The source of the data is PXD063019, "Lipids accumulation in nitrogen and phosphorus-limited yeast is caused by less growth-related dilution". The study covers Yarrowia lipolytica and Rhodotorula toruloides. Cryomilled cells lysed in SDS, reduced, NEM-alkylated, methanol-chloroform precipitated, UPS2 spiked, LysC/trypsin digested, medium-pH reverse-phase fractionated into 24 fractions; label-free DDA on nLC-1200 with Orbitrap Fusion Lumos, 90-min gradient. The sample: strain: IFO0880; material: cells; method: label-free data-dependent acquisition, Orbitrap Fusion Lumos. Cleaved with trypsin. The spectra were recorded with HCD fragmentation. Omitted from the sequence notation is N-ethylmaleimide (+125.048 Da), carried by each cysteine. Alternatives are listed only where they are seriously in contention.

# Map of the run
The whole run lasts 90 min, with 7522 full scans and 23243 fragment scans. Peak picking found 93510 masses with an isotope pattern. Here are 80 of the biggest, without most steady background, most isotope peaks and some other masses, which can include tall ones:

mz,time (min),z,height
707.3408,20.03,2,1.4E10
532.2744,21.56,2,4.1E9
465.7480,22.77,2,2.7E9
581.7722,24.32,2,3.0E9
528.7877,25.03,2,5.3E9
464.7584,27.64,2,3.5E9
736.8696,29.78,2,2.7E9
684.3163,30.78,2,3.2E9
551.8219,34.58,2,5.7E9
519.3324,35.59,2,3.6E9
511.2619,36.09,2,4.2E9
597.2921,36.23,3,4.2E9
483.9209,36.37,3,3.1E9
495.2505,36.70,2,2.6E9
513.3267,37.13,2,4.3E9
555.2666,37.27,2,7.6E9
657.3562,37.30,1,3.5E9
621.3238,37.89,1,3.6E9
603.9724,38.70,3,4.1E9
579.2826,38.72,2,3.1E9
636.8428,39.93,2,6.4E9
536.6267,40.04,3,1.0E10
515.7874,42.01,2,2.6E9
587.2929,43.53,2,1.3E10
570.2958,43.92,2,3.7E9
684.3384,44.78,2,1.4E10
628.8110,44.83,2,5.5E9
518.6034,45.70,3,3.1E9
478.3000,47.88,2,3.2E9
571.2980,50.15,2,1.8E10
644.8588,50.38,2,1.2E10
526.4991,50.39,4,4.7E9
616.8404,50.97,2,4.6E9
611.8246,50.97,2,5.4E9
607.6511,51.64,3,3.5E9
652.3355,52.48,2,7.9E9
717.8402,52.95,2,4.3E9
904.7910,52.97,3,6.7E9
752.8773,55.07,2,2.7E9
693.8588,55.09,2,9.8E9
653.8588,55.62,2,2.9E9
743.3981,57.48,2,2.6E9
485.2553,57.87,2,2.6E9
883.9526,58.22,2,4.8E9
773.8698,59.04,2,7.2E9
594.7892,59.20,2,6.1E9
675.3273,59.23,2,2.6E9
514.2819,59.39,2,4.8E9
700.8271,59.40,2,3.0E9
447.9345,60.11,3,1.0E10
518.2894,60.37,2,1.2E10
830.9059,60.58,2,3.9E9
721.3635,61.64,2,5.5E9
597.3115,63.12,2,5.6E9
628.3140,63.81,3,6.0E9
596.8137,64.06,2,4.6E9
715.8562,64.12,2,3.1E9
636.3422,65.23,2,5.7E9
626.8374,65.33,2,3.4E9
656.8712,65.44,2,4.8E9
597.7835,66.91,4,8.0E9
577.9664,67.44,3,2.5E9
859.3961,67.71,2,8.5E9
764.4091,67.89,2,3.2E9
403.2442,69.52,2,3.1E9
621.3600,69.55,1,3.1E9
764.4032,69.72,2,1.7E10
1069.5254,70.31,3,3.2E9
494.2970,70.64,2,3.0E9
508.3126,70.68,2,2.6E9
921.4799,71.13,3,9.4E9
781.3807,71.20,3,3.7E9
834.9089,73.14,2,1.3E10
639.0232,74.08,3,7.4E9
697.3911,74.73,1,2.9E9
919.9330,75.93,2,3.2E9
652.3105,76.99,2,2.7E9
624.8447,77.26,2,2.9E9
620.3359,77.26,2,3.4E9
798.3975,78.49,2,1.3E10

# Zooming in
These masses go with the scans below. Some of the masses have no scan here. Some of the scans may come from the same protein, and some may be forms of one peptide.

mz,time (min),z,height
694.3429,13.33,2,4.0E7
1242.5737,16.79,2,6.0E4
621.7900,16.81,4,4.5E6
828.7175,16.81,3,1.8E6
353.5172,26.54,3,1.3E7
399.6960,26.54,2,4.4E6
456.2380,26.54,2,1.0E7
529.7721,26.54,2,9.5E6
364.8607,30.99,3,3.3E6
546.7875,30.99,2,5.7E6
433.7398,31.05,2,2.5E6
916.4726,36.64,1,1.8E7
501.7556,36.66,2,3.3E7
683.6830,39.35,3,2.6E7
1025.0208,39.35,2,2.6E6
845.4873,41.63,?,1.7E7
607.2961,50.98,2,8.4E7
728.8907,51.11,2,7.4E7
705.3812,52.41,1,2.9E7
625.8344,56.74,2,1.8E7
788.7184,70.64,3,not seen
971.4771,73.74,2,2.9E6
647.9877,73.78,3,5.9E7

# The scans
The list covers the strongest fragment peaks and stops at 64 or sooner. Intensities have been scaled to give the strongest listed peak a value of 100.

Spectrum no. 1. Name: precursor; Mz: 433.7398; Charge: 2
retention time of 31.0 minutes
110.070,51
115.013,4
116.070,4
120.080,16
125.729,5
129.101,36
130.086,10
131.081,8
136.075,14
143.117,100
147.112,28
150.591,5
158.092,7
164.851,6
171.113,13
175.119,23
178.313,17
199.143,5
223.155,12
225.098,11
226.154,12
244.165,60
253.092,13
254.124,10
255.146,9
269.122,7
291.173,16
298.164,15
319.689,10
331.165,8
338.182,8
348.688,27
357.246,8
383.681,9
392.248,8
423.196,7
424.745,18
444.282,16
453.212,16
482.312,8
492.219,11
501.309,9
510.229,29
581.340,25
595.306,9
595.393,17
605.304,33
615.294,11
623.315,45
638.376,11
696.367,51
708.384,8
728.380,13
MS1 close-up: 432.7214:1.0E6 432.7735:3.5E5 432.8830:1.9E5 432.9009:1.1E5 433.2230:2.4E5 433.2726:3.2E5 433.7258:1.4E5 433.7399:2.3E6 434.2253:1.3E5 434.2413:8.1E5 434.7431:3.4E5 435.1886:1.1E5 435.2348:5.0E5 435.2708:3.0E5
Top hit: GIDHSLPK
Probability: 99%
Fragment matches: y1 = 147.112 | y2 = 244.165 | y3 = 357.246 | y4 = 444.282 | y5 = 581.340 | y5++ = 291.173 | y6 = 696.367 | y6++ = 348.688 | b2 = 171.113 | b4 = 423.196 | b5 = 510.229 | b6 = 623.315 | y1-H2O = 129.101 | y1-NH3 = 130.086 | y2-H2O = 226.154 | b5-H2O = 492.219 | b6-H2O = 605.304 | a2 = 143.117 | internal HS = 225.098 | internal DH = 253.092 | internal HSL = 338.182 | internal IDHS = 453.212 | imm H = 110.070

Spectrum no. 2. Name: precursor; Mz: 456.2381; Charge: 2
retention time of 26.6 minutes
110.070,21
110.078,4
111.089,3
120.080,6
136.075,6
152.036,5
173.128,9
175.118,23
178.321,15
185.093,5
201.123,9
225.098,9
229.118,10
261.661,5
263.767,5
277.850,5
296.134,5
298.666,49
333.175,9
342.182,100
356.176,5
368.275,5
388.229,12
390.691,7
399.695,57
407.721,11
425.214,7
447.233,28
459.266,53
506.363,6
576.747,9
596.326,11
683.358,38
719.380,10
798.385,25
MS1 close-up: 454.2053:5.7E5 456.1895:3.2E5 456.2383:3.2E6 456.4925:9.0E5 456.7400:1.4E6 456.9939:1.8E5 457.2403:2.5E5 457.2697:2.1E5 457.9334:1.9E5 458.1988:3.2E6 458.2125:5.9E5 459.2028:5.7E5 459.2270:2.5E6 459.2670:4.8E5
Top hit: LDSHANVR
Probability: 99%
Fragment matches: y1 = 175.118 | y3 = 388.229 | y4 = 459.266 | y5 = 596.326 | y5++ = 298.666 | y6 = 683.358 | y6++ = 342.182 | y7 = 798.385 | y7++ = 399.695 | b2 = 229.118 | y6-H2O++ = 333.175 | y7-H2O++ = 390.691 | a2 = 201.123 | precursor-H2O++ = 447.233 | internal SH = 225.098 | internal SHA = 296.134 | imm H = 110.070

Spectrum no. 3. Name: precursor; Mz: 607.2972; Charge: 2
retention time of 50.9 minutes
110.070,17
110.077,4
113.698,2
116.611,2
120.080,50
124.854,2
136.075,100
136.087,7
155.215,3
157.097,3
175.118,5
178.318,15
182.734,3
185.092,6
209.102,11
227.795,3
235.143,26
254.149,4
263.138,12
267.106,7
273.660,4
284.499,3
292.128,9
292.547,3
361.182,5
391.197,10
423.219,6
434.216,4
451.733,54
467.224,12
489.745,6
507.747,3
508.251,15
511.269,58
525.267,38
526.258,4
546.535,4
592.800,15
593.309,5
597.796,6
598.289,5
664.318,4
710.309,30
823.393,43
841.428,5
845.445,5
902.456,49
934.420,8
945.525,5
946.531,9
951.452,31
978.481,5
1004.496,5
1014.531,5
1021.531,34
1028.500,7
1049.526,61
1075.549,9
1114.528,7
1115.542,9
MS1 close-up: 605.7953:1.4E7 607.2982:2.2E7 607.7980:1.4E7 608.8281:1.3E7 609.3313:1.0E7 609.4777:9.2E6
Top hit: VYQLSDFGER
Probability: 90%
Fragment matches: y1 = 175.118 | y3 = 361.182 | y4 = 508.251 | y6 = 710.309 | y7 = 823.393 | y8 = 951.452 | b2 = 263.138 | b3 = 391.197 | y8-NH3 = 934.420 | y8-H2O++ = 467.224 | a2 = 235.143 | precursor-H2O++ = 598.289 | internal YQ = 292.128 | imm F = 120.080 | imm Y = 136.075

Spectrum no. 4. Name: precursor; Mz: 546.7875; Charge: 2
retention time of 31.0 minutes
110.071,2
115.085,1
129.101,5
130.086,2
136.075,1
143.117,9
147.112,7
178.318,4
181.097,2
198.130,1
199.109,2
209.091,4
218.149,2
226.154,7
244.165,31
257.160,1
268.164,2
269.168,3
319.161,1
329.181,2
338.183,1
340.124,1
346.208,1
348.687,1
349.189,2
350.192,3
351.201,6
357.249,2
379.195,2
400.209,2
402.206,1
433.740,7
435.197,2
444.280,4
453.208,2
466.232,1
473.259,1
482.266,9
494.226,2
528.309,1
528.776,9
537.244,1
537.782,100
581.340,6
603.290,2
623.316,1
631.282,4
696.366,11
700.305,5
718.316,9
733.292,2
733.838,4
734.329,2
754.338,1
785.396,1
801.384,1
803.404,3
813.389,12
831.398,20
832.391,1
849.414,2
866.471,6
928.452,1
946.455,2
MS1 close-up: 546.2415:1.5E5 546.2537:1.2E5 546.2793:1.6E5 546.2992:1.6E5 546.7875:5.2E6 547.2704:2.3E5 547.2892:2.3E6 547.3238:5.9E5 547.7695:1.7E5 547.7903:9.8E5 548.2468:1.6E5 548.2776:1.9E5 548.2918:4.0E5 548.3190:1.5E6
Against scan 1, this peptide measures about 226.10 Da heavier. Shared peaks include scan 1's y1, y2, y3, y4, y5, y6 and y6++. Shifted by that mass: that scan's b6 to 849.414 (b8 here).
Top hit: EPGIDHSLPK
Probability: 99%
Fragment matches: y1 = 147.112 | y2 = 244.165 | y3 = 357.249 | y4 = 444.280 | y5 = 581.340 | y6 = 696.366 | y6++ = 348.687 | y8 = 866.471 | y8++ = 433.740 | y9++ = 482.266 | b8 = 849.414 | b9 = 946.455 | y1-H2O = 129.101 | y1-NH3 = 130.086 | y2-H2O = 226.154 | y9-H2O++ = 473.259 | b2-H2O = 209.091 | b4-H2O = 379.195 | b5-H2O = 494.226 | b6-H2O = 631.282 | b7-H2O = 718.316 | b8-H2O = 831.398 | b9-H2O = 928.452 | a2 = 199.109 | precursor-H2O++ = 537.782 | internal PGI = 268.164 | internal HSL = 338.183 | internal DHS = 340.124 | internal IDHS = 453.208 | imm H = 110.071

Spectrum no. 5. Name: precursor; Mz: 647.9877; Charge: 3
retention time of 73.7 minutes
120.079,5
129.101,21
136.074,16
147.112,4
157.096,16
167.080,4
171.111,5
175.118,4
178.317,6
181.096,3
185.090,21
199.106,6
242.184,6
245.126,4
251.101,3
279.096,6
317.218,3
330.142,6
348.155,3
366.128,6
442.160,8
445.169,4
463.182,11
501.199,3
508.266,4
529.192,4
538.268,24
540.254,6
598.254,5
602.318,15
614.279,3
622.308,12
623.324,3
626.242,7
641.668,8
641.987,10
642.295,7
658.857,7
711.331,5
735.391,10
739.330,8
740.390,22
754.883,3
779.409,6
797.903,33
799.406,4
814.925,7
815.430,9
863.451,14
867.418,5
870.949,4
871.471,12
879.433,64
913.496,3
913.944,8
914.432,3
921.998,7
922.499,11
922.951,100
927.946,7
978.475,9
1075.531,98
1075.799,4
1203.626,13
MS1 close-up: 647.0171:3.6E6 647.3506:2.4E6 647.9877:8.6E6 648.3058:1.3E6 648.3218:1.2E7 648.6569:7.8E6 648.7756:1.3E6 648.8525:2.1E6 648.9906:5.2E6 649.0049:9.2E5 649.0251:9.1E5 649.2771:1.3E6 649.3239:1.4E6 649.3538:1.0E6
Top hit: PSYDYLKPDQINWFR
Probability: 99%
Fragment matches: y1 = 175.118 | y3 = 508.266 | y4 = 622.308 | y5 = 735.391 | y6 = 863.451 | y7 = 978.475 | y8 = 1075.531 | y8++ = 538.268 | y9 = 1203.626 | y9++ = 602.318 | y10++ = 658.857 | y11++ = 740.390 | y12++ = 797.903 | y13++ = 879.433 | y14++ = 922.951 | b2 = 185.090 | b3 = 348.155 | b4 = 463.182 | b5 = 626.242 | b6 = 739.330 | b7 = 867.418 | b9++ = 540.254 | y14-H2O++ = 913.944 | y14-NH3++ = 914.432 | b2-H2O = 167.080 | b3-H2O = 330.142 | b4-H2O = 445.169 | a2 = 157.096 | a6 = 711.331 | precursor-H2O+++ = 641.987 | internal LK = 242.184 | internal SY = 251.101 | internal YD = 279.096 | internal SYD = 366.128 | internal YDY = 442.160 | internal SYDY = 529.192 | imm F = 120.079 | imm Y = 136.074

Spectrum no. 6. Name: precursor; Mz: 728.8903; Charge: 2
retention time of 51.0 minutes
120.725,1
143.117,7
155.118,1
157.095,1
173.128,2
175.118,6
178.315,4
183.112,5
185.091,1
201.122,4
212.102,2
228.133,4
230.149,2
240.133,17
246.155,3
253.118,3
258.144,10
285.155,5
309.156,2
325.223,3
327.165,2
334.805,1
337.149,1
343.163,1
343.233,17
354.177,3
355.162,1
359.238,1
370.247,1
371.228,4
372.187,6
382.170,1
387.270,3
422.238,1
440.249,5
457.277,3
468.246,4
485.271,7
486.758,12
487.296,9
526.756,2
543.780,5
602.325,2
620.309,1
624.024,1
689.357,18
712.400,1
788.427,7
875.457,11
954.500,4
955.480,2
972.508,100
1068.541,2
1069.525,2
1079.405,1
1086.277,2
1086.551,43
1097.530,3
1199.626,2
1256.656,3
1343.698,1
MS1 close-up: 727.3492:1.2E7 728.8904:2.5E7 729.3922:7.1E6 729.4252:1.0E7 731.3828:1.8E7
Top hit: LSGINPSVSDQLAR
Probability: 99%
Fragment matches: y1 = 175.118 | y2 = 246.155 | y3 = 359.238 | y4 = 487.296 | y5 = 602.325 | y6 = 689.357 | y7 = 788.427 | y8 = 875.457 | y9 = 972.508 | y9++ = 486.758 | y10 = 1086.551 | y10++ = 543.780 | y11 = 1199.626 | y12 = 1256.656 | y13 = 1343.698 | b2 = 201.122 | b3 = 258.144 | b4 = 371.228 | b5 = 485.271 | y9-H2O = 954.500 | y9-NH3 = 955.480 | y10-H2O = 1068.541 | y10-NH3 = 1069.525 | b2-H2O = 183.112 | b3-H2O = 240.133 | b5-NH3 = 468.246 | a2 = 173.128 | a3 = 230.149 | a4 = 343.233 | a5 = 457.277 | internal PS-CO = 157.095 | internal PS = 185.091 | internal NP = 212.102 | internal IN = 228.133 | internal GIN = 285.155 | internal SGIN = 372.187

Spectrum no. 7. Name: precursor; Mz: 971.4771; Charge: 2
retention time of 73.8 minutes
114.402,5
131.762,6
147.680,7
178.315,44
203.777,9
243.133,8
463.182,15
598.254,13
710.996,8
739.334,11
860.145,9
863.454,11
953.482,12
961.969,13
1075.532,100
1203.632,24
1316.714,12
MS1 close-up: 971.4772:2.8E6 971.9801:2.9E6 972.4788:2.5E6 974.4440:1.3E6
Same neutral mass as scan 5, at another charge and at about the same time. Recurring here: scan 5's b4, b6, y6, y8 and y9.
Top hit: PSYDYLKPDQINWFR
Probability: 90%
Fragment matches: y6 = 863.454 | y8 = 1075.532 | y9 = 1203.632 | y10 = 1316.714 | b4 = 463.182 | b6 = 739.334

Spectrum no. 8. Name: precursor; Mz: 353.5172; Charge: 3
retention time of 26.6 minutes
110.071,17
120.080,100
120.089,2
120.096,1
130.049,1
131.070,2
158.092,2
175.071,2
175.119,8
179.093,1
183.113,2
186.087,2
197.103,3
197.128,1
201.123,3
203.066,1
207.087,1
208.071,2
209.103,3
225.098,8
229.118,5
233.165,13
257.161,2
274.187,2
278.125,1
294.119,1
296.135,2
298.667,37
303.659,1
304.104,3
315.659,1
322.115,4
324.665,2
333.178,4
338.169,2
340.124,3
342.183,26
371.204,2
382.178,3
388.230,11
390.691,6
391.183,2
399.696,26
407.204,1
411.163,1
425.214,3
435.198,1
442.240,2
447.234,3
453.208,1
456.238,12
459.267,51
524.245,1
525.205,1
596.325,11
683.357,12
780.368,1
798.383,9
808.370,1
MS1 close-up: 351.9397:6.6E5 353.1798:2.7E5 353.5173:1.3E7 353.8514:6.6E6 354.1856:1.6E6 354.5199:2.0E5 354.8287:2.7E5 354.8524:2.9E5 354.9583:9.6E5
Against scan 2, this peptide measures about 147.07 Da heavier. The two peak together, so the shorter may have broken off the longer in the ion source. The peaks in common include that scan's y3, y4, y5, y5++, y6, y6++, y7 and y7++.
Top hit: FLDSHANVR
Probability: 99%
Fragment matches: y1 = 175.119 | y2 = 274.187 | y3 = 388.230 | y4 = 459.267 | y5 = 596.325 | y5++ = 298.667 | y6 = 683.357 | y6++ = 342.183 | y7 = 798.383 | y7++ = 399.696 | y8++ = 456.238 | y1-NH3 = 158.092 | y2-NH3 = 257.161 | y3-NH3 = 371.204 | y4-NH3 = 442.240 | y6-H2O++ = 333.178 | y7-H2O = 780.368 | y7-H2O++ = 390.691 | y7-NH3++ = 391.183 | y8-H2O++ = 447.234 | a2 = 233.165 | internal DS-CO = 175.071 | internal AN = 186.087 | internal SH-CO = 197.103 | internal LD-CO = 201.123 | internal DS = 203.066 | internal SH-H2O = 207.087 | internal HA = 209.103 | internal SH = 225.098 | internal LD = 229.118 | internal SHA-H2O = 278.125 | internal SHA = 296.135 | internal DSH-H2O = 322.115 | internal DSH = 340.124 | internal DSHA = 411.163 | internal LDSH = 453.208 | imm H = 110.071 | imm F = 120.080

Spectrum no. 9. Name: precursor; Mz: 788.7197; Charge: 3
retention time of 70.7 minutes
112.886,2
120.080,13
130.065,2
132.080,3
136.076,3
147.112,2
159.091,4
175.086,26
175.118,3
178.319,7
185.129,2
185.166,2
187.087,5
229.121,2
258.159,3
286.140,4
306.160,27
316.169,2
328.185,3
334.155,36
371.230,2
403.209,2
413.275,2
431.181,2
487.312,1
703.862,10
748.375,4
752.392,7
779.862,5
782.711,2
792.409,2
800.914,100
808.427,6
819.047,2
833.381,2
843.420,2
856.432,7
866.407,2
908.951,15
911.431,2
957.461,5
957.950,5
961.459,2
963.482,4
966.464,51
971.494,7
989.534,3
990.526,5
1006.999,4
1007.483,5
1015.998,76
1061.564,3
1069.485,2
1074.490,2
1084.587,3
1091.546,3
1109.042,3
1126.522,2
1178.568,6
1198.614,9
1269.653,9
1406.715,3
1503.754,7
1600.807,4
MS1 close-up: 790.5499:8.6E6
Top hit: FWVDSEPPHANLYSYNGVLR
Probability: 99%
Fragment matches: y1 = 175.118 | y7 = 808.427 | y8 = 971.494 | y9 = 1084.587 | y10 = 1198.614 | y11 = 1269.653 | y12 = 1406.715 | y12++ = 703.862 | y13 = 1503.754 | y13++ = 752.392 | y14 = 1600.807 | y14++ = 800.914 | y16++ = 908.951 | y17++ = 966.464 | y18++ = 1015.998 | y19++ = 1109.042 | b2 = 334.155 | y14-NH3++ = 792.409 | y15-H2O++ = 856.432 | y17-H2O++ = 957.461 | y17-NH3++ = 957.950 | y18-H2O++ = 1006.999 | y18-NH3++ = 1007.483 | a2 = 306.160 | precursor-H2O+++ = 782.711 | internal PPHA = 403.209 | imm F = 120.080 | imm Y = 136.076 | imm W = 159.091

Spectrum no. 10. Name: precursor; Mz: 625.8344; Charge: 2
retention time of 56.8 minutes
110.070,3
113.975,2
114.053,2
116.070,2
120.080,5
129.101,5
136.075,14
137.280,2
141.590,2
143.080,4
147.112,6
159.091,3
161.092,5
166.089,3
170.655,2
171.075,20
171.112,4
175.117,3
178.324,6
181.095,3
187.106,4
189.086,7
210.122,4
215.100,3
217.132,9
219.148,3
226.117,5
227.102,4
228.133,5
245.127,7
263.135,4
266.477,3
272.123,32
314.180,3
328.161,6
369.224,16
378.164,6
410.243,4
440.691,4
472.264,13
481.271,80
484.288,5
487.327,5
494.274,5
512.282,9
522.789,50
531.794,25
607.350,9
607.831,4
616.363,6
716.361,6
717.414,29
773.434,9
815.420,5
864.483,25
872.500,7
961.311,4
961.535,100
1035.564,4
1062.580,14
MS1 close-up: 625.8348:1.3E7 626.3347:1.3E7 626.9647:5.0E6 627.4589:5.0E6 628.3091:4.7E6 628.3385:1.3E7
Top hit: STTPFTELQVK
Probability: 99%
Fragment matches: y1 = 147.112 | y4 = 487.327 | y5 = 616.363 | y6 = 717.414 | y7 = 864.483 | y8 = 961.535 | y8++ = 481.271 | y9 = 1062.580 | y9++ = 531.794 | b2 = 189.086 | y1-H2O = 129.101 | y8-H2O++ = 472.264 | y9-H2O++ = 522.789 | b2-H2O = 171.075 | b3-H2O = 272.123 | a2 = 161.092 | internal PF-CO = 217.132 | internal QV = 228.133 | internal PF = 245.127 | internal FTE = 378.164 | internal PFTELQ = 716.361 | imm F = 120.080

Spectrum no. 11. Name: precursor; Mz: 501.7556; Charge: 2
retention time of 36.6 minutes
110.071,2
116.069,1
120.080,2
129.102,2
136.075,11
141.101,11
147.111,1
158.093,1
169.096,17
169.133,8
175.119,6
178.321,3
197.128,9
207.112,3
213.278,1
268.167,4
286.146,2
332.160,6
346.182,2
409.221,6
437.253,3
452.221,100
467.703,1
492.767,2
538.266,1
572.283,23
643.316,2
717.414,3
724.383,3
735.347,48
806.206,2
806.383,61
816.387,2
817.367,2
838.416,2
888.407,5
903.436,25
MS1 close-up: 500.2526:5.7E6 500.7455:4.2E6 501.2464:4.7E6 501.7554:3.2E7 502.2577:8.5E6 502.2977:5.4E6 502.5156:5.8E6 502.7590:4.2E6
Top hit: VPAYYAYR
Probability: 99%
Fragment matches: y1 = 175.119 | y3 = 409.221 | y4 = 572.283 | y5 = 735.347 | y6 = 806.383 | y7 = 903.436 | y7++ = 452.221 | b2 = 197.128 | b3 = 268.167 | y1-NH3 = 158.093 | a2 = 169.133 | internal PA-CO = 141.101 | internal PA = 169.096 | internal PAY = 332.160 | imm Y = 136.075

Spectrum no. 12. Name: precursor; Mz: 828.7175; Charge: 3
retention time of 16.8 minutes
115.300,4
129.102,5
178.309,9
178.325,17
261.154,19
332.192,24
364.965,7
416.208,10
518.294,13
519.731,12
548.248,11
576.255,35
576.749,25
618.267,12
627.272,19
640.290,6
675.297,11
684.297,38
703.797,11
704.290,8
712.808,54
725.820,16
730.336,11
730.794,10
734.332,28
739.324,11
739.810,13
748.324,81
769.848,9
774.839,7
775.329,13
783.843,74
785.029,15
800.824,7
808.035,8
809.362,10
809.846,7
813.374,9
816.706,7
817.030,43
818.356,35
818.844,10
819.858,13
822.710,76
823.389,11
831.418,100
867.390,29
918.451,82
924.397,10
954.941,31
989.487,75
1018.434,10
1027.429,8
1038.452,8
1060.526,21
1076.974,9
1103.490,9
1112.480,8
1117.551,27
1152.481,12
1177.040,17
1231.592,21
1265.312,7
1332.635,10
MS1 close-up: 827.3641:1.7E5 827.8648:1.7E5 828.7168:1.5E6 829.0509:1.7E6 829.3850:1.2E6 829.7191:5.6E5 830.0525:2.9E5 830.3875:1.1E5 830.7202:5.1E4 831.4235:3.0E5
Top hit: MGGSSRPGHGNGGTNGAASPSESVAGGK
Probability: 99%
Fragment matches: y3 = 261.154 | y4 = 332.192 | y6 = 518.294 | y9 = 831.418 | y9++ = 416.208 | y10 = 918.451 | y11 = 989.487 | y12 = 1060.526 | y13 = 1117.551 | y14 = 1231.592 | y15 = 1332.635 | y19++ = 809.362 | y22++ = 954.941 | y27++ = 1177.040 | y27+++ = 785.029 | b6 = 576.255 | b8 = 730.336 | b9 = 867.390 | b10 = 924.397 | b11 = 1038.452 | b11++ = 519.731 | b12++ = 548.248 | b13 = 1152.481 | b13++ = 576.749 | b14++ = 627.272 | b15++ = 684.297 | b16++ = 712.808 | b17++ = 748.324 | b18++ = 783.843 | b23++ = 1027.429 | b24++ = 1076.974 | b25++ = 1112.480 | y1-H2O = 129.102 | b14-H2O++ = 618.267 | b15-H2O++ = 675.297 | b16-H2O++ = 703.797 | b16-NH3++ = 704.290 | b17-H2O++ = 739.324 | b17-NH3++ = 739.810 | b18-H2O++ = 774.839 | b18-NH3++ = 775.329 | b19-H2O++ = 818.356 | b19-NH3++ = 818.844 | b23-H2O++ = 1018.434 | b25-H2O++ = 1103.490 | precursor-H2O+++ = 822.710

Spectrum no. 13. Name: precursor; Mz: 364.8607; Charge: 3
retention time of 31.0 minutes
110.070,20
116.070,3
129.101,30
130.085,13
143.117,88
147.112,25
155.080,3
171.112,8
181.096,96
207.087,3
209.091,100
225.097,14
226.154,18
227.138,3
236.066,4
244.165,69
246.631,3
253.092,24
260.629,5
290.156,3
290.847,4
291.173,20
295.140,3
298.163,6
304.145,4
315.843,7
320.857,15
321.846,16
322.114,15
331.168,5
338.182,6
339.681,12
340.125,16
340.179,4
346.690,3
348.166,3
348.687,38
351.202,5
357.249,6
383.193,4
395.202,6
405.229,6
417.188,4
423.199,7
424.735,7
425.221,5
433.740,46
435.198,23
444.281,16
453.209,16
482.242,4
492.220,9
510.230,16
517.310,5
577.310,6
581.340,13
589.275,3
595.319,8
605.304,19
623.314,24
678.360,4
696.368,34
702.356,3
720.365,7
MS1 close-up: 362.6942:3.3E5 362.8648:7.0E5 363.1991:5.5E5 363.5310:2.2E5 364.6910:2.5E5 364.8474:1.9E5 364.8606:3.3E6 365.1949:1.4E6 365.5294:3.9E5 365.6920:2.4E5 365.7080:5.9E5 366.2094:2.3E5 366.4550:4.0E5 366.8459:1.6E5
Same neutral mass as scan 4, at another charge and at about the same time. Shared peaks include scan 4's y1, y2, y3, y4, y5, y6, y6++ and y8++.
Top hit: EPGIDHSLPK
Probability: 99%
Fragment matches: y1 = 147.112 | y2 = 244.165 | y3 = 357.249 | y4 = 444.281 | y5 = 581.340 | y5++ = 291.173 | y6 = 696.368 | y6++ = 348.687 | y7++ = 405.229 | y8++ = 433.740 | y9+++ = 321.846 | y1-H2O = 129.101 | y1-NH3 = 130.085 | y2-H2O = 226.154 | y2-NH3 = 227.138 | y6-H2O = 678.360 | y6-H2O++ = 339.681 | y8-H2O++ = 424.735 | b2-H2O = 209.091 | internal GI-CO = 143.117 | internal PG = 155.080 | internal GI = 171.112 | internal HS-H2O = 207.087 | internal HS = 225.097 | internal DH = 253.092 | internal DHS-H2O = 322.114 | internal HSL = 338.182 | internal DHS = 340.125 | internal PGID = 383.193 | internal GIDH = 423.199 | internal IDHS = 453.209 | imm H = 110.070

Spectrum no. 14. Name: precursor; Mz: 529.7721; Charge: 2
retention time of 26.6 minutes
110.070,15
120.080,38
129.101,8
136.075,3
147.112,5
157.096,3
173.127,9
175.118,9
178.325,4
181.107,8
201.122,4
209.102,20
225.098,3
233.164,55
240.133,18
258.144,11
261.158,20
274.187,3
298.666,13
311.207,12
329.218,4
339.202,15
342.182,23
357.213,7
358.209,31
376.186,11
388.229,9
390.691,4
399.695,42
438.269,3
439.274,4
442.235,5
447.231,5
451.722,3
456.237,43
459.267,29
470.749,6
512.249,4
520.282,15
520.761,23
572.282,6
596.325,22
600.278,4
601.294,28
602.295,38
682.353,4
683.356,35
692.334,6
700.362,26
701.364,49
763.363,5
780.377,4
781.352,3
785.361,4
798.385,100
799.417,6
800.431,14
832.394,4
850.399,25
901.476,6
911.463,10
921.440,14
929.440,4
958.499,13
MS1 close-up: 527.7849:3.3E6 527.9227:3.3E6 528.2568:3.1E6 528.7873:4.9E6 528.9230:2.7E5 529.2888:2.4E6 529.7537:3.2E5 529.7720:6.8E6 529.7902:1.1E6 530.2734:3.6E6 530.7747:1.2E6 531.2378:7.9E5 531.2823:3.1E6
The same neutral mass as scan 8, in a different charge state and at about the same time. Recurring here: that scan's y4, y5, y5++, y6, y6++, y7, y7++ and y8++.
Top hit: FLDSHANVR
Probability: 99%
Fragment matches: y1 = 175.118 | y2 = 274.187 | y3 = 388.229 | y4 = 459.267 | y5 = 596.325 | y5++ = 298.666 | y6 = 683.356 | y6++ = 342.182 | y7 = 798.385 | y7++ = 399.695 | y8 = 911.463 | y8++ = 456.237 | b2 = 261.158 | b3 = 376.186 | b5 = 600.278 | b7 = 785.361 | y4-NH3 = 442.235 | y7-H2O = 780.377 | y7-NH3 = 781.352 | y7-H2O++ = 390.691 | y8-H2O++ = 447.231 | a2 = 233.164 | a5 = 572.282 | precursor-H2O++ = 520.761 | internal HA-CO = 181.107 | internal HA = 209.102 | internal SH = 225.098 | imm H = 110.070 | imm F = 120.080

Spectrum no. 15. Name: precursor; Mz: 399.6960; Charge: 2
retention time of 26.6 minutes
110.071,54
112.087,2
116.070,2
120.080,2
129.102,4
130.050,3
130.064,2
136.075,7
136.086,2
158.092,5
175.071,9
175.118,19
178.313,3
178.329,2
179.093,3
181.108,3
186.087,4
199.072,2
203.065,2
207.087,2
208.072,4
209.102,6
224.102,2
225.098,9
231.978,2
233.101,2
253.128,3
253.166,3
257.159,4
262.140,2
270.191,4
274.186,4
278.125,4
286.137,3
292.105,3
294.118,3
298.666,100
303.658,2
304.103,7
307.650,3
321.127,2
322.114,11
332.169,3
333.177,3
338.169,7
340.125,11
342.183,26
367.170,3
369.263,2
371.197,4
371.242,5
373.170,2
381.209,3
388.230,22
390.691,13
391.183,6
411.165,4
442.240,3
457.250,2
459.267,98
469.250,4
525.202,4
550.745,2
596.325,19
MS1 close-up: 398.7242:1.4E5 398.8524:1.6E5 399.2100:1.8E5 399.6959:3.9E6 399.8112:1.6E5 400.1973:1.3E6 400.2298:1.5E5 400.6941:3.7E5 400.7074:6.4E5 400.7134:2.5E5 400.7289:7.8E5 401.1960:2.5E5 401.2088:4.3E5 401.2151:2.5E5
Against scan 2, the neutral mass is about 113.08 Da lighter. The two peak together, so the shorter may have broken off the longer in the ion source. Recurring here: that scan's y1, y3, y4, y5, y5++ and y6++.
Top hit: DSHANVR
Probability: 99%
Fragment matches: y1 = 175.118 | y2 = 274.186 | y3 = 388.230 | y4 = 459.267 | y5 = 596.325 | y5++ = 298.666 | y6++ = 342.183 | b2 = 203.065 | b3 = 340.125 | b4 = 411.165 | b5 = 525.202 | y1-NH3 = 158.092 | y2-NH3 = 257.159 | y4-NH3 = 442.240 | y6-H2O++ = 333.177 | b3-H2O = 322.114 | a2 = 175.071 | precursor-H2O++ = 390.691 | precursor-NH3++ = 391.183 | internal HA-CO = 181.108 | internal AN = 186.087 | internal SH-H2O = 207.087 | internal HA = 209.102 | internal SH = 225.098 | imm H = 110.071 | imm R-NH3 = 112.087

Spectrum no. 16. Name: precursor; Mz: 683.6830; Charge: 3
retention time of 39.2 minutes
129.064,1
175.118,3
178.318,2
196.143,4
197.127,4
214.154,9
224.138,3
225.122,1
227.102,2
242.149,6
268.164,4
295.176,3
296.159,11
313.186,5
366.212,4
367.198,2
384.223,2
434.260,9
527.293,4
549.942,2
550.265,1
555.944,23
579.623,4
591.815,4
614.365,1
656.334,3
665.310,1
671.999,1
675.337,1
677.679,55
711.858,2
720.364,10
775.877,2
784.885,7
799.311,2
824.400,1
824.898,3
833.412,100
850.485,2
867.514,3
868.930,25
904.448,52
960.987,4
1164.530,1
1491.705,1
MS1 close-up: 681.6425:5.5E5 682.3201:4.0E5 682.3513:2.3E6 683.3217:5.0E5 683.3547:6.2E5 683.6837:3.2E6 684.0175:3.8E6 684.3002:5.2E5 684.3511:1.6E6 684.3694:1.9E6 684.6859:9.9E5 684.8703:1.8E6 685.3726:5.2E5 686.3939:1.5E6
Top hit: QLAAPEQEEGEPRPSLAAR
Probability: 99%
Fragment matches: y1 = 175.118 | y6 = 614.365 | y8 = 867.514 | y8++ = 434.260 | y10++ = 527.293 | y11++ = 591.815 | y12++ = 656.334 | y13++ = 720.364 | y14++ = 784.885 | y15++ = 833.412 | y16++ = 868.930 | y16+++ = 579.623 | y17++ = 904.448 | y18++ = 960.987 | b2 = 242.149 | b3 = 313.186 | b4 = 384.223 | y8-NH3 = 850.485 | y13-NH3++ = 711.858 | y14-H2O++ = 775.877 | y15-H2O++ = 824.400 | y15-NH3++ = 824.898 | b2-H2O = 224.138 | b2-NH3 = 225.122 | b3-H2O = 295.176 | b3-NH3 = 296.159 | b4-H2O = 366.212 | b4-NH3 = 367.198 | a2 = 214.154 | precursor-H2O+++ = 677.679 | internal PE = 227.102

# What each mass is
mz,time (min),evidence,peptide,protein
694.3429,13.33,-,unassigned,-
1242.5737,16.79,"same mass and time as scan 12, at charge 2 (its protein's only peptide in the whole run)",MGGSSRPGHGNGGTNGAASPSESVAGGK,BY PROTMAP: gi|472587133|gb|EMS24632.1| Sds3-like family protein [Rhodosporidium toruloides NP11] gi|647394681|emb|CDR35914.1| RHTO0S01e10044g1_1 [Rhodosporidium toruloides] (A0A0K3C9T3) (rests on one peptide)
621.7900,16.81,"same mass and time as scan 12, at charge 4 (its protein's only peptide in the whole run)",MGGSSRPGHGNGGTNGAASPSESVAGGK,BY PROTMAP: gi|472587133|gb|EMS24632.1| Sds3-like family protein [Rhodosporidium toruloides NP11] gi|647394681|emb|CDR35914.1| RHTO0S01e10044g1_1 [Rhodosporidium toruloides] (A0A0K3C9T3) (rests on one peptide)
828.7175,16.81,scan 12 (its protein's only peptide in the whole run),MGGSSRPGHGNGGTNGAASPSESVAGGK,BY PROTMAP: gi|472587133|gb|EMS24632.1| Sds3-like family protein [Rhodosporidium toruloides NP11] gi|647394681|emb|CDR35914.1| RHTO0S01e10044g1_1 [Rhodosporidium toruloides] (A0A0K3C9T3) (rests on one peptide)
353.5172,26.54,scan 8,FLDSHANVR,Calcineurin-like phosphoesterase domain-containing protein (A0A0K3CHB6)
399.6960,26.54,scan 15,DSHANVR,Calcineurin-like phosphoesterase domain-containing protein (A0A0K3CHB6)
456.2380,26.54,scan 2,LDSHANVR,Calcineurin-like phosphoesterase domain-containing protein (A0A0K3CHB6)
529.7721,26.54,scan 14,FLDSHANVR,Calcineurin-like phosphoesterase domain-containing protein (A0A0K3CHB6)
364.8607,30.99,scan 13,EPGIDHSLPK,C2 domain protein (A0A2T0AG04)
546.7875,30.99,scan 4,EPGIDHSLPK,C2 domain protein (A0A2T0AG04)
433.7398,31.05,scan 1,GIDHSLPK,C2 domain protein (A0A2T0AG04)
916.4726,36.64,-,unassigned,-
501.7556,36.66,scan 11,VPAYYAYR,PX domain-containing protein (A0A2T0AF50)
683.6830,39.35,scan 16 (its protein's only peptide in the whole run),QLAAPEQEEGEPRPSLAAR,BY PROTMAP: gi|472588206|gb|EMS25678.1| pentatricopeptide repeat protein [Rhodosporidium toruloides NP11] gi|647395992|emb|CDR37987.1| RHTO0S03e01618g1_1 [Rhodosporidium toruloides] (A0A0K3CF99) (rests on one peptide)
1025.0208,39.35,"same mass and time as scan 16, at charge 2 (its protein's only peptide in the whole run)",QLAAPEQEEGEPRPSLAAR,BY PROTMAP: gi|472588206|gb|EMS25678.1| pentatricopeptide repeat protein [Rhodosporidium toruloides NP11] gi|647395992|emb|CDR37987.1| RHTO0S03e01618g1_1 [Rhodosporidium toruloides] (A0A0K3CF99) (rests on one peptide)
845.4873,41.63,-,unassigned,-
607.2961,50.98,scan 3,VYQLSDFGER,Calcineurin-like phosphoesterase domain-containing protein (A0A0K3CHB6)
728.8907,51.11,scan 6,LSGINPSVSDQLAR,PX domain-containing protein (A0A2T0AF50)
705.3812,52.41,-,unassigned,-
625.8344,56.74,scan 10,STTPFTELQVK,Calcineurin-like phosphoesterase domain-containing protein (A0A0K3CHB6)
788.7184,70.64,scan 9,FWVDSEPPHANLYSYNGVLR,P-type phospholipid transporter (A0A0K3CL41)
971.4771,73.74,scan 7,PSYDYLKPDQINWFR,Calcineurin-like phosphoesterase domain-containing protein (A0A0K3CHB6)
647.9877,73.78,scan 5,PSYDYLKPDQINWFR,Calcineurin-like phosphoesterase domain-containing protein (A0A0K3CHB6)

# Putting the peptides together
- Scans 1, 4 and 13: 2 peptides of C2 domain protein (AAT19DRAFT_12359, A0A2T0AG04). These scans cover residues 698-707 of its 1156 residues.
- Scans 2, 3, 5, 7, 8, 10, 14 and 15: 6 peptides of Calcineurin-like phosphoesterase domain-containing protein (FGENESH: predicted gene_9.321, A0A0K3CHB6). These scans cover residues 107-117, 467-475, 483-497 and 805-814 of its 841 residues.
- Scans 6 and 11: 2 peptides of PX domain-containing protein (AAT19DRAFT_12036, A0A2T0AF50). These scans cover residues 81-88 and 1133-1146 of its 1245 residues.